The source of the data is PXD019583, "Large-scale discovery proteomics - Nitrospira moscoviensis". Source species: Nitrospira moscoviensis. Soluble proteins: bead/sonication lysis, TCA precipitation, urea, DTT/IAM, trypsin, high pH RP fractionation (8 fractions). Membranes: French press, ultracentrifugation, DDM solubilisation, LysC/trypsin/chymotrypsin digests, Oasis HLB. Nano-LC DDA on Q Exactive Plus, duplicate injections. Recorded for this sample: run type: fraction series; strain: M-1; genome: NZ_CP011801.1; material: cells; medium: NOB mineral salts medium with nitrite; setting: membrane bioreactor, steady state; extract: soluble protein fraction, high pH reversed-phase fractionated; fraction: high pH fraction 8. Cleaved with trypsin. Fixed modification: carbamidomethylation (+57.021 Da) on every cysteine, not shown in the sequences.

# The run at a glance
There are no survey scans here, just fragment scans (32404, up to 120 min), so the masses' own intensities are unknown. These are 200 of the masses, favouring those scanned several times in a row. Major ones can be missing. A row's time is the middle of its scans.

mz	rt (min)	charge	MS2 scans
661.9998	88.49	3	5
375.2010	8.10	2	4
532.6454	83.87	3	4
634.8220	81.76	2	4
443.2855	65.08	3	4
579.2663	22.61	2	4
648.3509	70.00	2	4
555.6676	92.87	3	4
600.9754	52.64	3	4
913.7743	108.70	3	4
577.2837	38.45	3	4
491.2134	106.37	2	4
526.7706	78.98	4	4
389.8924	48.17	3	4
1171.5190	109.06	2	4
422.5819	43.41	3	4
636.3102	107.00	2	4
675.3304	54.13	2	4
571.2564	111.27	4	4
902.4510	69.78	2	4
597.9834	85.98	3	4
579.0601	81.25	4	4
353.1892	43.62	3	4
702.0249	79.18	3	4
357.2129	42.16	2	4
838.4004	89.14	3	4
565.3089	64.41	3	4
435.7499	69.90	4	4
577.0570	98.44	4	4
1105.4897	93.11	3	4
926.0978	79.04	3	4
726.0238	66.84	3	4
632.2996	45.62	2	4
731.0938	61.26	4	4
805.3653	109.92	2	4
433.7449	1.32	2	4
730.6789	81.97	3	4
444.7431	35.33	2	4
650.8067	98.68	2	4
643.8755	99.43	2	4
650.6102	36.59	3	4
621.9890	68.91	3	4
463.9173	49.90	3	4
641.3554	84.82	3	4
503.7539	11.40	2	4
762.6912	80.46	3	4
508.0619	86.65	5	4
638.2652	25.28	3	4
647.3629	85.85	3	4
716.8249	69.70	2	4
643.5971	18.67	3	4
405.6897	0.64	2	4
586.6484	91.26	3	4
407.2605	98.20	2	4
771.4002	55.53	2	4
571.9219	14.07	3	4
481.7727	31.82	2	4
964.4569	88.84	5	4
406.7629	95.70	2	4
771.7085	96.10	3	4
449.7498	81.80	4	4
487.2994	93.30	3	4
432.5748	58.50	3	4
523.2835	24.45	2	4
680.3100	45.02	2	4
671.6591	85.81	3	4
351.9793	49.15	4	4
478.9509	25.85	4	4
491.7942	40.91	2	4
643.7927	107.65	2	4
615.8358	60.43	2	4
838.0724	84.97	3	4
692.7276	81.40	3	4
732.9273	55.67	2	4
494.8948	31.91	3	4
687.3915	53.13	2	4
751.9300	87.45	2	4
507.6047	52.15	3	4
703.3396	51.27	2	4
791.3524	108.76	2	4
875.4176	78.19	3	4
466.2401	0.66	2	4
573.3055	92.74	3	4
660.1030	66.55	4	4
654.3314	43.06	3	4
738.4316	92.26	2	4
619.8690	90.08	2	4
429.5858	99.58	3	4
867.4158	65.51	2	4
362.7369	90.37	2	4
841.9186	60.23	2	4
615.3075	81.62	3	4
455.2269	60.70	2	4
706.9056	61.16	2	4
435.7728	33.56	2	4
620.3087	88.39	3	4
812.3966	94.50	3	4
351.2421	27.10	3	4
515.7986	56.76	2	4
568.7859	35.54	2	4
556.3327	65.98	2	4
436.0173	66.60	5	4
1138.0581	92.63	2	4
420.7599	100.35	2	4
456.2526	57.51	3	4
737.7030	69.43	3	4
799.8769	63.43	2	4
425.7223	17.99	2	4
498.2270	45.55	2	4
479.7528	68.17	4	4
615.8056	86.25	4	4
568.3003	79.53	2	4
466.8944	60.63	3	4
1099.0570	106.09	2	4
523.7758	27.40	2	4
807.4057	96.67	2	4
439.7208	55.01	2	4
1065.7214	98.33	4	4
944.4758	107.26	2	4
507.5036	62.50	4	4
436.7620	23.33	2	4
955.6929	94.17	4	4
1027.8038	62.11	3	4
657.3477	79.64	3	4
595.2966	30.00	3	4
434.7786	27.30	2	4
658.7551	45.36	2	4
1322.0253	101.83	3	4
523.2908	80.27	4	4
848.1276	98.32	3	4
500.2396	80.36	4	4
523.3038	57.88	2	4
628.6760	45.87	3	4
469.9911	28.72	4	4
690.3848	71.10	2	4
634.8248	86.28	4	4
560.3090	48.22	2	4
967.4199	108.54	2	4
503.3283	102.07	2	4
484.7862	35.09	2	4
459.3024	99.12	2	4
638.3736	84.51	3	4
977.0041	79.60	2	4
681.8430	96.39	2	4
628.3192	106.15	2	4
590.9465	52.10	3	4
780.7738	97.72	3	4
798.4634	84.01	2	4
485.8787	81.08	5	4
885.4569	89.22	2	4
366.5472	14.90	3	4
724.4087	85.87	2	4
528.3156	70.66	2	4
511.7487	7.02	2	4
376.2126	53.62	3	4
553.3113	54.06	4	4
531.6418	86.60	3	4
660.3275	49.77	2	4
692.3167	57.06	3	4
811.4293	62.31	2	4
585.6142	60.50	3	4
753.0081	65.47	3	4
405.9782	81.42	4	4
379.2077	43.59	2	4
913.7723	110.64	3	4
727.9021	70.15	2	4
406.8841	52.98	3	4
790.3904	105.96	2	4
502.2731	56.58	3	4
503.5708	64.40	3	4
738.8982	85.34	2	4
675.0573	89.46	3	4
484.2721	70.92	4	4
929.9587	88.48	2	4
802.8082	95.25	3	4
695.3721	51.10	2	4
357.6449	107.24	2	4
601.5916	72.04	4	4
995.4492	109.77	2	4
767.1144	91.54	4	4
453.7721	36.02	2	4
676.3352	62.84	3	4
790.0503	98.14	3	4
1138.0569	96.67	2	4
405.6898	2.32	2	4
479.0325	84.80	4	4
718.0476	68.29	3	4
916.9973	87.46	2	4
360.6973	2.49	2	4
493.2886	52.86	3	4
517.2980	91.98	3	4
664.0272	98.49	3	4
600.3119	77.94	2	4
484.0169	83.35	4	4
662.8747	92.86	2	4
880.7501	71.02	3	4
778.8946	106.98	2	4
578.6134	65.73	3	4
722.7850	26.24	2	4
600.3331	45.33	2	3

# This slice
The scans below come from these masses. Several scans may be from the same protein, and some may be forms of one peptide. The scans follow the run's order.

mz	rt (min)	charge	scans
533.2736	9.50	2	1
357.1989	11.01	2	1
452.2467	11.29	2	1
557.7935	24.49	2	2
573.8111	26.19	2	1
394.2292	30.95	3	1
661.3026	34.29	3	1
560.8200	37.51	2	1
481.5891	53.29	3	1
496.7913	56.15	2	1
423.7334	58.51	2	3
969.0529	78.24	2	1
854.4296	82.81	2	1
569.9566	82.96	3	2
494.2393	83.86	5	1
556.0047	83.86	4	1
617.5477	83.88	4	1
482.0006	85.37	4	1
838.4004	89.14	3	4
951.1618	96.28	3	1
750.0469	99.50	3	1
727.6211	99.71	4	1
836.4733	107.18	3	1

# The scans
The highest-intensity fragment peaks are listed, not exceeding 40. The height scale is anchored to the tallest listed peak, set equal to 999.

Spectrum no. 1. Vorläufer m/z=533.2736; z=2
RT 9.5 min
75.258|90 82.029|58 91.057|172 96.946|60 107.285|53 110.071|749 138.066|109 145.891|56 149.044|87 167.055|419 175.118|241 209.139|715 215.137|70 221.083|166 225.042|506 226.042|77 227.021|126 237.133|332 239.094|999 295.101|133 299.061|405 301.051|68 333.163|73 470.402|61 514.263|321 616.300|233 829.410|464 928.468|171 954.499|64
Fragment assignments: y1 = 175.118, y5 = 616.300, y7 = 829.410, y8 = 928.468, b2 = 237.133, b3-H2O = 333.163, a2 = 209.139, Imm-H = 110.071
Shortlist:
#1 HVNVPSQER | 99%
From: HIRAN domain family (NITMOv2_1463, A0A0K2GAB7)

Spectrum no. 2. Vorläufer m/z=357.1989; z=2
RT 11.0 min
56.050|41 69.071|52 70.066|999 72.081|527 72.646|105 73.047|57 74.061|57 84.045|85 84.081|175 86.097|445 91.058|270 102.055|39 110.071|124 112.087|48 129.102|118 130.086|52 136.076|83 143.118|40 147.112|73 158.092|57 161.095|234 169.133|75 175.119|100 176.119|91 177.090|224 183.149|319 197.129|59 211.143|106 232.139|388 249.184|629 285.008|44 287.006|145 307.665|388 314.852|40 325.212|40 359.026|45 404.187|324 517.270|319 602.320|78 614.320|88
Fragment assignments: y1 = 175.119, y2 = 232.139, y4 = 404.187, y5 = 517.270, y6 = 614.320, y6++ = 307.665, b2 = 197.129, y1-NH3 = 158.092, a2 = 169.133, internal PL-CO = 183.149, internal PL = 211.143, Imm-P = 70.066, Imm-V = 72.081, Imm-L/I = 86.097, Imm-R-NH3 = 112.087
Shortlist:
#1 VPLGDGR | 99%
From: Lipoprotein (NITMOv2_3791, A0A0K2GGW7)

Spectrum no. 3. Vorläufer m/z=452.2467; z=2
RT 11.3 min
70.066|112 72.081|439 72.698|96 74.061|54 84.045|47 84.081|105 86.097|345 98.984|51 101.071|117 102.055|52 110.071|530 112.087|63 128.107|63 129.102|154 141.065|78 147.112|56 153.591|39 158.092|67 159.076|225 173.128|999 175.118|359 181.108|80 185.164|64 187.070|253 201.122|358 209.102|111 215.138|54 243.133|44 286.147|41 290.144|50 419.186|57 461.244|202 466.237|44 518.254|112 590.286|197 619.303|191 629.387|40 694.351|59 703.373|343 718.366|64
Fragment assignments: y1 = 175.118, y4 = 461.244, y5 = 590.286, y6 = 703.373, b2 = 201.122, y1-NH3 = 158.092, y2-NH3 = 286.147, a1 = 74.061, a2 = 173.128, internal SA-H2O = 141.065, internal SA = 159.076, internal IE-CO = 215.138, internal IE = 243.133, Imm-V = 72.081, Imm-E-H2O = 84.045, Imm-L/I = 86.097, Imm-Q = 101.071, Imm-E = 102.055, Imm-R-NH3 = 112.087
Shortlist:
#1 TVIESAQR | 98%
From: Transcriptional regulatory protein ZraR (zraR, A0A0K2GGP2)
Likely co-fragmented peptide: GEVTVEDR (2+, m/z 452.72): b2 = 187.070, y2 = 290.144, y3 = 419.186, y4 = 518.254, y5 = 619.303, y6 = 718.366

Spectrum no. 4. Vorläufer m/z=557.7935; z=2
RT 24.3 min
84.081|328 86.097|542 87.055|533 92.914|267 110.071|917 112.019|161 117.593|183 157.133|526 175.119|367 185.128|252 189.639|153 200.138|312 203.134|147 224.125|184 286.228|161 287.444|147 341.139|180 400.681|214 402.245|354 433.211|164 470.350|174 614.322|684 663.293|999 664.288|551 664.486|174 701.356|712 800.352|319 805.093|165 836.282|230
Fragment assignments: y1 = 175.119, y3 = 402.245, y5 = 614.322, y6 = 701.356, Imm-L/I = 86.097, Imm-N = 87.055
Shortlist:
#1 VSNISPDQVR | 90%
From: Putative Acriflavine resistance protein A (NITMOv2_2411, A0A0K2GCZ0)

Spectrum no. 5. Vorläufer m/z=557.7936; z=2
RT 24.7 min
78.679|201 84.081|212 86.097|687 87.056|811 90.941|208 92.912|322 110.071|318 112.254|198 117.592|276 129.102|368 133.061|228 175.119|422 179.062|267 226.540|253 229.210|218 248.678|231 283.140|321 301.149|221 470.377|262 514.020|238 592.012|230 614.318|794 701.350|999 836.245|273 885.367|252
Same precursor as scan 4 and at about the same time. The peaks in common include scan 4's y1, y5 and y6.
Fragment assignments: y1 = 175.119, y5 = 614.318, y6 = 701.350, b3 = 301.149, b3-H2O = 283.140, Imm-L/I = 86.097, Imm-N = 87.056
Shortlist:
#1 VSNISPDQVR | 90%
From: Putative Acriflavine resistance protein A (NITMOv2_2411, A0A0K2GCZ0)

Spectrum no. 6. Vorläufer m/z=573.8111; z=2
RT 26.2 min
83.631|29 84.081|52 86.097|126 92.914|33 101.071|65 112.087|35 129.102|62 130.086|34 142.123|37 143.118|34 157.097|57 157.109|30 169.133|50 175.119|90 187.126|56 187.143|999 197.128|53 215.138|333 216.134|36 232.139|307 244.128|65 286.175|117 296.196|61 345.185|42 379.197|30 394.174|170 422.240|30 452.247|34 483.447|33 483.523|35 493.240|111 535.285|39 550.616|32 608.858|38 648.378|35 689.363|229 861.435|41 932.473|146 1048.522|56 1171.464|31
Fragment assignments: y3 = 394.174, y4 = 493.240, y6 = 689.363, y6++ = 345.185, b2 = 215.138, b3 = 286.175, y1-H2O = 129.102, y1-NH3 = 130.086, y2-H2O = 216.134, b2-H2O = 197.128, a2 = 187.143, internal AAT = 244.128, internal PVV = 296.196, Imm-K-NH3 = 84.081, Imm-L/I = 86.097
Shortlist:
#1 TIAATPVVCSK | 99%
From: Lipoprotein (NITMOv2_3791, A0A0K2GGW7)

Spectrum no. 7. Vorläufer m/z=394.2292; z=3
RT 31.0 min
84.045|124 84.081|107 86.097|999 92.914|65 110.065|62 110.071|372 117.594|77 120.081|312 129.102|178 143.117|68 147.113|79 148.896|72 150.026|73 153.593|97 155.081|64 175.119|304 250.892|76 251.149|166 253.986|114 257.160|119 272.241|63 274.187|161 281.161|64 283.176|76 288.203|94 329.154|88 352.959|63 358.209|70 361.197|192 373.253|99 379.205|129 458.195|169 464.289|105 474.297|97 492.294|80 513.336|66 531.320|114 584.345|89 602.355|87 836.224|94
Fragment assignments: y1 = 175.119, y2 = 274.187, y3 = 373.253, y4 = 474.297, y5 = 531.320, y6 = 602.355, b2 = 251.149, b3 = 379.205, b4 = 492.294, y2-NH3 = 257.160, y6-H2O = 584.345, b3-H2O = 361.197, b5-H2O++ = 281.161, Imm-Q-NH3 = 84.045, Imm-L/I = 86.097, Imm-H = 110.071
Shortlist:
#1 HLQLSAGTVVR | 99%
From: Uncharacterized protein (NITMOv2_1432, A0A0K2GAE9)

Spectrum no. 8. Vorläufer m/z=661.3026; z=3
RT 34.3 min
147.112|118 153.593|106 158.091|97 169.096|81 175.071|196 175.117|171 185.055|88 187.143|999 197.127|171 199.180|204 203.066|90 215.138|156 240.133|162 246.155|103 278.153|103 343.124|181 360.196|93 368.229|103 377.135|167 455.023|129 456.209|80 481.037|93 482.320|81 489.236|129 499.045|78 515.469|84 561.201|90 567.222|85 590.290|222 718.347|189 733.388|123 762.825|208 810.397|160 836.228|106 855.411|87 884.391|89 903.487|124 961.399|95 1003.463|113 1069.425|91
Fragment assignments: y1 = 147.112, y2 = 278.153, y4 = 567.222, y9 = 1069.425, y13++ = 762.825, y16++ = 884.391, b2 = 215.138, b2-H2O = 197.127, a2 = 187.143
Shortlist:
#1 TIAATPVVCSKGDDCEMK | 90%
From: Lipoprotein (NITMOv2_3791, A0A0K2GGW7)

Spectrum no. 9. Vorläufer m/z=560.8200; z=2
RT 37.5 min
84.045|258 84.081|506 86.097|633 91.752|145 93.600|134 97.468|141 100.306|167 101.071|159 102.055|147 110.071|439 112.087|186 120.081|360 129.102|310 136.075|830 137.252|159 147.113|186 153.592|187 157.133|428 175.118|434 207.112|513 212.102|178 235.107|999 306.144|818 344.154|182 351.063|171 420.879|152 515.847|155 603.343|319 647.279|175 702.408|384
Fragment assignments: y1 = 147.113, y7 = 603.343, y8 = 702.408, b2 = 235.107, b3 = 306.144, y1-H2O = 129.102, a2 = 207.112, Imm-K-NH3 = 84.081, Imm-L/I = 86.097, Imm-Y = 136.075
Shortlist:
#1 YAAIVGGSAAIK | 90%
From: Transcriptional regulatory protein ZraR (zraR, A0A0K2GGP2)

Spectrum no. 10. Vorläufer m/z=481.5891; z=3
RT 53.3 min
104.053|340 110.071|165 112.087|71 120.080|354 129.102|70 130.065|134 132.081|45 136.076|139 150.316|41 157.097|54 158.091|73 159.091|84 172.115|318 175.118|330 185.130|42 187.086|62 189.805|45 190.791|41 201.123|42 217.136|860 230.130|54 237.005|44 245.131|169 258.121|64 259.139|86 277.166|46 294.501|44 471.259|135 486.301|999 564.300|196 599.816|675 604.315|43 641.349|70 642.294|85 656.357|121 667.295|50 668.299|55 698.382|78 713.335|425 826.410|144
Fragment assignments: y1 = 175.118, y4 = 486.301, y6 = 698.382, y8++ = 471.259, y9++ = 564.300, y10++ = 599.816, y11++ = 656.357, b2 = 245.131, y1-NH3 = 158.091, y2-NH3 = 259.139, a2 = 217.136, internal LA = 185.130, internal AW-CO = 230.130, internal AW = 258.121, Imm-M = 104.053, Imm-R-NH3 = 112.087, Imm-W = 159.091
Shortlist:
#1 MLAWSRPDPLTR | 99%
From: Uncharacterized protein (NITMOv2_1432, A0A0K2GAE9)

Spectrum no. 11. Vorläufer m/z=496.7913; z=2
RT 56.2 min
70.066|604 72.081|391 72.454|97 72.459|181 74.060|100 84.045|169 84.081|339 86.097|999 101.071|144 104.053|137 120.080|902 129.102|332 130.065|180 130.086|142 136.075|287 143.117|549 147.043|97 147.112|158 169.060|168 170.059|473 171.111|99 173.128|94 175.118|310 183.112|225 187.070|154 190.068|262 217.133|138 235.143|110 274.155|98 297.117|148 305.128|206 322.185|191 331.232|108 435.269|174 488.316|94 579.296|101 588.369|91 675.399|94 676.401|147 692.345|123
Fragment assignments: y1 = 147.112, y3 = 331.232, y6 = 588.369, y7 = 675.399, b2 = 171.111, y1-H2O = 129.102, y1-NH3 = 130.086, a2 = 143.117, Imm-V = 72.081, Imm-K-NH3 = 84.081, Imm-L/I = 86.097, Imm-F = 120.080
Shortlist:
#1 GLFSASVLAK | 99%
From: Putative Patatin-like phospholipase (NITMOv2_3043, A0A0K2GER8)

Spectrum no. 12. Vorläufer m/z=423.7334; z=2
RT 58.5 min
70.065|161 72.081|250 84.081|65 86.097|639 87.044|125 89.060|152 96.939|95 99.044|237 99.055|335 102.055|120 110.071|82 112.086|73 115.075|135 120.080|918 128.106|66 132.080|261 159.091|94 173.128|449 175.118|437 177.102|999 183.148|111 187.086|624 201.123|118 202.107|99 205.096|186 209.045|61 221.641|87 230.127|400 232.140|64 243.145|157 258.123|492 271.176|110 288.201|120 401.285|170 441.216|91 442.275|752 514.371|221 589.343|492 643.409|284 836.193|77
Fragment assignments: y1 = 175.118, y2 = 232.140, y4 = 442.275, y4++ = 221.641, y5 = 589.343, b2 = 258.123, a2 = 230.127, Imm-P = 70.065, Imm-L/I = 86.097, Imm-R-NH3 = 112.086, Imm-F = 120.080, Imm-W = 159.091
Shortlist:
#1 AWFPIGR | 98%
From: HIRAN domain family (NITMOv2_1463, A0A0K2GAB7)

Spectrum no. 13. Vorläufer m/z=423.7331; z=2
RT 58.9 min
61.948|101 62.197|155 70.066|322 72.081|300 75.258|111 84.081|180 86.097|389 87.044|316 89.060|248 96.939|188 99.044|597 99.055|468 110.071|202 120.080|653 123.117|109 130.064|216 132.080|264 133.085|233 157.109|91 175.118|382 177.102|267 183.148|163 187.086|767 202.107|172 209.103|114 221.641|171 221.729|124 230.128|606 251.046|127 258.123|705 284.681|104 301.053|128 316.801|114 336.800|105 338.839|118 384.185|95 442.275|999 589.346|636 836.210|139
The same precursor as scan 12 and at about the same time. Recurring here: scan 12's b2, y1, y4, y4++ and y5.
Fragment assignments: y1 = 175.118, y4 = 442.275, y4++ = 221.641, y5 = 589.346, b2 = 258.123, y1-H2O = 157.109, a2 = 230.128, Imm-P = 70.066, Imm-L/I = 86.097, Imm-F = 120.080
Shortlist:
#1 AWFPIGR | 95%
From: HIRAN domain family (NITMOv2_1463, A0A0K2GAB7)

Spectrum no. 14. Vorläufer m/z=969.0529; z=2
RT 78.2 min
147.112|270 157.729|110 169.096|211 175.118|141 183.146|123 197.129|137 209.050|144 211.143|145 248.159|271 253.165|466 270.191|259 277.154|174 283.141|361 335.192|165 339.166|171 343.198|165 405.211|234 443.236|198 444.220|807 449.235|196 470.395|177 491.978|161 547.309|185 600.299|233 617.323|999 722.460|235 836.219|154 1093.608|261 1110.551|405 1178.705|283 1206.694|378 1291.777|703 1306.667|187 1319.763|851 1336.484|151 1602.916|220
Fragment assignments: none
Shortlist: none found

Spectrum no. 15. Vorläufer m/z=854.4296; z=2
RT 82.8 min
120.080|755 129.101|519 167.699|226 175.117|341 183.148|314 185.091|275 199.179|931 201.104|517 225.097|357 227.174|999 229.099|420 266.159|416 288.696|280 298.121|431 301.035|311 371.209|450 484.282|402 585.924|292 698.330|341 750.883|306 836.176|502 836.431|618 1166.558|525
Fragment assignments: y3 = 371.209, y4 = 484.282, y9 = 1166.558, b2 = 227.174, y1-H2O = 129.101, y2-H2O = 266.159, a2 = 199.179, Imm-F = 120.080
Shortlist:
#1 ILSPMFEQMFLSHK | 90%
From: Putative Patatin-like phospholipase (NITMOv2_3043, A0A0K2GER8)

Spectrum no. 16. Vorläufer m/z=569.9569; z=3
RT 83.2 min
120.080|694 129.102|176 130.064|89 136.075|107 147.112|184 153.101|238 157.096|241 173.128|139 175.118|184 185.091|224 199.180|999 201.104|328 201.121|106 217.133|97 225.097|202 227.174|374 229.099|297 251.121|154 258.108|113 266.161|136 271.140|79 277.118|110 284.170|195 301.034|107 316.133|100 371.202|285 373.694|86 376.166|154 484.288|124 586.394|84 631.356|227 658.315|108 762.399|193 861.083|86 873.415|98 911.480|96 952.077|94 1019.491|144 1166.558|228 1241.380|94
Same neutral mass as scan 15, at another charge and at about the same time. Shared peaks include scan 15's b2, y3, y4 and y9.
Fragment assignments: y1 = 147.112, y2 = 284.170, y3 = 371.202, y4 = 484.288, y5 = 631.356, y6 = 762.399, y8 = 1019.491, y9 = 1166.558, b2 = 227.174, y1-H2O = 129.102, y2-H2O = 266.161, y7-NH3 = 873.415, a2 = 199.180, internal SP-CO = 157.096, internal LS-CO = 173.128, internal SP = 185.091, internal PM-CO = 201.104, internal LS = 201.121, internal SH = 225.097, internal PM = 229.099, internal EQ = 258.108, internal FE = 277.118, internal SPM = 316.133, internal PMF = 376.166, Imm-F = 120.080
Shortlist:
#1 ILSPMFEQMFLSHK | 99%
From: Putative Patatin-like phospholipase (NITMOv2_3043, A0A0K2GER8)

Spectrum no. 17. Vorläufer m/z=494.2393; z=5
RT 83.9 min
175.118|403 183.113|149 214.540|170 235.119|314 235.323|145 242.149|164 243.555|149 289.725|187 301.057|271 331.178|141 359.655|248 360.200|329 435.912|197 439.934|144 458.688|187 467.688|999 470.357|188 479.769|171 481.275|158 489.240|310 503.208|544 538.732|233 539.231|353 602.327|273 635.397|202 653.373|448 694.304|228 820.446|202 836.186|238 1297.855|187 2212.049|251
Fragment assignments: y1 = 175.118, y3 = 360.200, y4 = 489.240, y5 = 602.327, y7 = 820.446, b6++ = 359.655, b8++ = 467.688, b9++ = 503.208, b10++ = 538.732, b8-H2O++ = 458.688, b13-H2O++ = 694.304, internal LQ = 242.149, b10++ M+1 = 539.231
Shortlist:
#1 RHDHGDTDAAIDTLQAFLEQGR with an M+1 precursor | 90%
From: Uncharacterized protein (NITMOv2_1432, A0A0K2GAE9)

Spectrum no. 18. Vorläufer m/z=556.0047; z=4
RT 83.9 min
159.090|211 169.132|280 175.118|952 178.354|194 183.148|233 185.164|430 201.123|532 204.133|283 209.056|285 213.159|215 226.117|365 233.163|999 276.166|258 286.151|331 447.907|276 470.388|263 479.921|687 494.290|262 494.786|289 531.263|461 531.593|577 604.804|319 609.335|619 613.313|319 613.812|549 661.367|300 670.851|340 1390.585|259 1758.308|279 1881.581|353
Fragment assignments: none
Shortlist: unassigned

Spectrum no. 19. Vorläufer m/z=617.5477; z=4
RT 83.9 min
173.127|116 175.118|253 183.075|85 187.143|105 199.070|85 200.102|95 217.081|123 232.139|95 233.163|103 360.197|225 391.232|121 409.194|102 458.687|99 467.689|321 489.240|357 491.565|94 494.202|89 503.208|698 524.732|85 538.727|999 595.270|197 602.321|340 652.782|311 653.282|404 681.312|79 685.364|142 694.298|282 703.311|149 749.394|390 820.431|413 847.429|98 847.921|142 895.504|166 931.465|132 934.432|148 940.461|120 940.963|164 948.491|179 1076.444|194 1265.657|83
Fragment assignments: y1 = 175.118, y2 = 232.139, y3 = 360.197, y4 = 489.240, y5 = 602.321, y6 = 749.394, y7 = 820.431, y8 = 948.491, b3 = 409.194, b8++ = 467.689, b9++ = 503.208, b10 = 1076.444, b10++ = 538.727, b11++ = 595.270, b12++ = 652.782, b13++ = 703.311, y8-NH3 = 931.465, b8-H2O++ = 458.687, b9-H2O++ = 494.202, b13-H2O++ = 694.298, internal DT-H2O = 199.070, internal QA = 200.102, internal DT = 217.081, b12++ M+1 = 653.282
Shortlist:
#1 RHDHGDTDAAIDTLQAFLEQGR with an M+1 precursor | 99%
From: Uncharacterized protein (NITMOv2_1432, A0A0K2GAE9)

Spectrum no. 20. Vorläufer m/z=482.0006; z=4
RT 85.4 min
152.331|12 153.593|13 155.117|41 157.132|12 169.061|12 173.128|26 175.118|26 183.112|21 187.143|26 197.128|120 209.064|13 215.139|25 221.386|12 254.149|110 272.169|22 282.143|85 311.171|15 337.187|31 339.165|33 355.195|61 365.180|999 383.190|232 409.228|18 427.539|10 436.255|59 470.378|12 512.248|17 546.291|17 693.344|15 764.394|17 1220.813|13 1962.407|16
Fragment assignments: y1 = 175.118, y2 = 272.169, y3 = 409.228, y4 = 546.291, y5 = 693.344, y6 = 764.394, y8++ = 512.248
Shortlist:
#1 FEASGIALIMQAFHHPR | 90%
From: WbqC-like protein (NITMOv2_1808, A0A0K2GBA7)

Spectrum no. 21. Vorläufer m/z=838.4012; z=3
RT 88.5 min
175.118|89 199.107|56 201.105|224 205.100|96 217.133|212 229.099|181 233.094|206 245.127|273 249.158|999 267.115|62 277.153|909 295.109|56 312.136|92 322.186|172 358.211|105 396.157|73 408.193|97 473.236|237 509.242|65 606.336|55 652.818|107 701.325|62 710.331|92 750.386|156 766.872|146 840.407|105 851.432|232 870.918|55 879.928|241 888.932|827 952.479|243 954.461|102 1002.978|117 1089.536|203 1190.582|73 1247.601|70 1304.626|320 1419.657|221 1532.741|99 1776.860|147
Fragment assignments: none
Shortlist: no reliable match

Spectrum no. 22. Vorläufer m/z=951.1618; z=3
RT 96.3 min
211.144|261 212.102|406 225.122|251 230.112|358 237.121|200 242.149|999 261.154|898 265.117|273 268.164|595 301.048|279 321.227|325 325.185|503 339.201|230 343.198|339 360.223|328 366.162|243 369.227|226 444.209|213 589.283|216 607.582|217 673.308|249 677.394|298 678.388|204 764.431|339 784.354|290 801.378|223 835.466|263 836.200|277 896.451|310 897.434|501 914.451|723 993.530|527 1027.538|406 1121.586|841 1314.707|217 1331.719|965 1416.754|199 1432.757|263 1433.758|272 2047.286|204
Fragment assignments: y2 = 261.154, y3 = 360.223, y6 = 677.394, y6++ = 339.201, y7 = 764.431, y8 = 835.466, y10 = 993.530, y12 = 1121.586, y14 = 1331.719, y15 = 1432.757, b2 = 242.149, b3 = 343.198, b7 = 801.378, b8 = 914.451, b9 = 1027.538, y14-NH3 = 1314.707, b2-NH3 = 225.122, b3-H2O = 325.185, b8-H2O = 896.451, b8-NH3 = 897.434, internal PI = 211.144, internal QT-H2O = 212.102, internal QT = 230.112, internal TY-CO = 237.121, internal TY = 265.117, internal PIG = 268.164, internal TYT = 366.162, internal TDNI = 444.209, y15 M+1 = 1433.758
Shortlist:
#1 IQTQTDNIIQTYTPIGASAASGFLVNK | 99%
From: Lipoprotein (NITMOv2_3791, A0A0K2GGW7)

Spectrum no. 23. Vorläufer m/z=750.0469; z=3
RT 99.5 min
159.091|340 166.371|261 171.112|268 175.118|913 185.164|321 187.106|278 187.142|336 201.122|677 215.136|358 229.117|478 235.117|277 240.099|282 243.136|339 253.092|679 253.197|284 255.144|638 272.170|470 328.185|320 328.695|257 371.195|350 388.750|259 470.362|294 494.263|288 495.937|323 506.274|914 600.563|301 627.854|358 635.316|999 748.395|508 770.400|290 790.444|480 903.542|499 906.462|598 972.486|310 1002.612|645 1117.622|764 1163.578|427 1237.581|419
Fragment assignments: y1 = 175.118, y2 = 272.170, y4 = 506.274, y5 = 635.316, y6 = 748.395, y8 = 906.462, y11 = 1163.578, b2 = 171.112, b9 = 972.486, y2-NH3 = 255.144
Shortlist:
#1 AVMNSVIEQLADAGTIEYAPR | 90%
From: Translation initiation factor IF-3 (infC, A0A0K2G714)

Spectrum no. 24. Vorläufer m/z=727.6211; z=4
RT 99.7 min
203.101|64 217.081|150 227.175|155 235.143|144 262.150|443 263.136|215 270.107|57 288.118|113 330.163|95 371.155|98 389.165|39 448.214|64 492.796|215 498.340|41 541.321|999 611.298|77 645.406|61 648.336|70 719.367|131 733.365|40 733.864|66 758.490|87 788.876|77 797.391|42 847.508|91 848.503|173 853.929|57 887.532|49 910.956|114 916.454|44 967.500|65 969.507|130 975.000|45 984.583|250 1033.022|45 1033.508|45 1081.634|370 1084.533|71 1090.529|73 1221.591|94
Fragment assignments: y2 = 262.150, y4 = 448.214, y6 = 648.336, y7 = 719.367, y9 = 969.507, y10 = 1084.533, y11 = 1221.591, y11++ = 611.298, y13++ = 733.365, y14++ = 797.391, y15++ = 853.929, y16++ = 910.956, y17++ = 967.500, y18++ = 1033.022, y19++ = 1090.529, b2 = 227.175, y14-NH3++ = 788.876, internal TDA-H2O = 270.107, internal TDA = 288.118, internal LTD = 330.163, internal TDAT = 389.165, y13++ M+1 = 733.864
Shortlist:
#1 LLTDATLDMLNLQMLHDHLATVADSR | 99%
From: Uncharacterized protein (NITMOv2_1432, A0A0K2GAE9)

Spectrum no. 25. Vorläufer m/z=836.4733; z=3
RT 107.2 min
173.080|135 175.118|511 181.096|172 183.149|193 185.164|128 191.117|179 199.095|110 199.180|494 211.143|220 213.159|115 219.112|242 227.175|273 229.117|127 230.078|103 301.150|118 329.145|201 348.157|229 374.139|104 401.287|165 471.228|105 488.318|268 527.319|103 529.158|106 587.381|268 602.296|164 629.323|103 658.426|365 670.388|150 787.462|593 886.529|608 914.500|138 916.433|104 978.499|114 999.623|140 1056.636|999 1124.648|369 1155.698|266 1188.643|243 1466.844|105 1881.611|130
Fragment assignments: y1 = 175.118, y3 = 401.287, y4 = 488.318, y5 = 587.381, y6 = 658.426, y7 = 787.462, y8 = 886.529, y9 = 999.623, y10 = 1056.636, y11 = 1155.698, b2 = 227.175, y23-NH3++ = 1188.643, a2 = 199.180, internal LV-CO = 185.164, internal LV = 213.159, internal ID = 229.117, internal DGG = 230.078, internal DGGV = 329.145
Shortlist:
#1 LIDGGVWANNPTLVGIVEAVSLLR with an M+1 precursor | 85%
From: Putative Patatin-like phospholipase (NITMOv2_3043, A0A0K2GER8)

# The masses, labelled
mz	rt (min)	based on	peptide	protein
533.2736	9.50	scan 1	HVNVPSQER	HIRAN domain family (A0A0K2GAB7)
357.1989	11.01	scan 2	VPLGDGR	Lipoprotein (A0A0K2GGW7)
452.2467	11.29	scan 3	TVIESAQR	zraR
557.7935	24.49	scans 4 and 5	VSNISPDQVR	Putative Acriflavine resistance protein A (A0A0K2GCZ0)
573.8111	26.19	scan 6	TIAATPVVCSK	Lipoprotein (A0A0K2GGW7)
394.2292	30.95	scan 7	HLQLSAGTVVR	Uncharacterized protein (A0A0K2GAE9)
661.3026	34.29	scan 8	TIAATPVVCSKGDDCEMK	Lipoprotein (A0A0K2GGW7)
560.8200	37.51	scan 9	YAAIVGGSAAIK	zraR
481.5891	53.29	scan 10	MLAWSRPDPLTR	Uncharacterized protein (A0A0K2GAE9)
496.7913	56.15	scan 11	GLFSASVLAK	Putative Patatin-like phospholipase (A0A0K2GER8)
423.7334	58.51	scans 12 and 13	AWFPIGR	HIRAN domain family (A0A0K2GAB7)
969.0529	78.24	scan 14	unassigned	-
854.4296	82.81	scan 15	ILSPMFEQMFLSHK	Putative Patatin-like phospholipase (A0A0K2GER8)
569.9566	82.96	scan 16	ILSPMFEQMFLSHK	Putative Patatin-like phospholipase (A0A0K2GER8)
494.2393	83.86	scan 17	RHDHGDTDAAIDTLQAFLEQGR with an M+1 precursor	Uncharacterized protein (A0A0K2GAE9)
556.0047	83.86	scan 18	unassigned	-
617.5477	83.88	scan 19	RHDHGDTDAAIDTLQAFLEQGR with an M+1 precursor	Uncharacterized protein (A0A0K2GAE9)
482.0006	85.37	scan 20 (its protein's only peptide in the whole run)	FEASGIALIMQAFHHPR	WbqC-like protein (A0A0K2GBA7) (rests on one peptide)
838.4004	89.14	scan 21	unassigned	-
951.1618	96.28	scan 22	IQTQTDNIIQTYTPIGASAASGFLVNK	Lipoprotein (A0A0K2GGW7)
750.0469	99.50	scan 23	AVMNSVIEQLADAGTIEYAPR	infC
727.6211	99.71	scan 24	LLTDATLDMLNLQMLHDHLATVADSR	Uncharacterized protein (A0A0K2GAE9)
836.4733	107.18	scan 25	LIDGGVWANNPTLVGIVEAVSLLR with an M+1 precursor	Putative Patatin-like phospholipase (A0A0K2GER8)

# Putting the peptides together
- Scans 1, 12 and 13: 2 peptides of HIRAN domain family (NITMOv2_1463, A0A0K2GAB7). These scans cover residues 23-29 and 147-155 of its 256 residues.
- Scans 2, 6, 8 and 22: 4 peptides of Lipoprotein (NITMOv2_3791, A0A0K2GGW7). These scans cover residues 28-45 and 61-94 of its 140 residues.
- Scans 3 and 9: 2 peptides of Transcriptional regulatory protein ZraR (zraR, A0A0K2GGP2). These scans cover residues 140-159 of its 461 residues.
- Scans 7, 10, 17, 19 and 24: 4 peptides of Uncharacterized protein (NITMOv2_1432, A0A0K2GAE9). These scans cover residues 1-12, 22-43, 119-129 and 134-159 of its 337 residues.
- Scans 11, 15, 16 and 25: 3 peptides of Putative Patatin-like phospholipase (NITMOv2_3043, A0A0K2GER8). These scans cover residues 21-30, 178-201 and 294-307 of its 316 residues.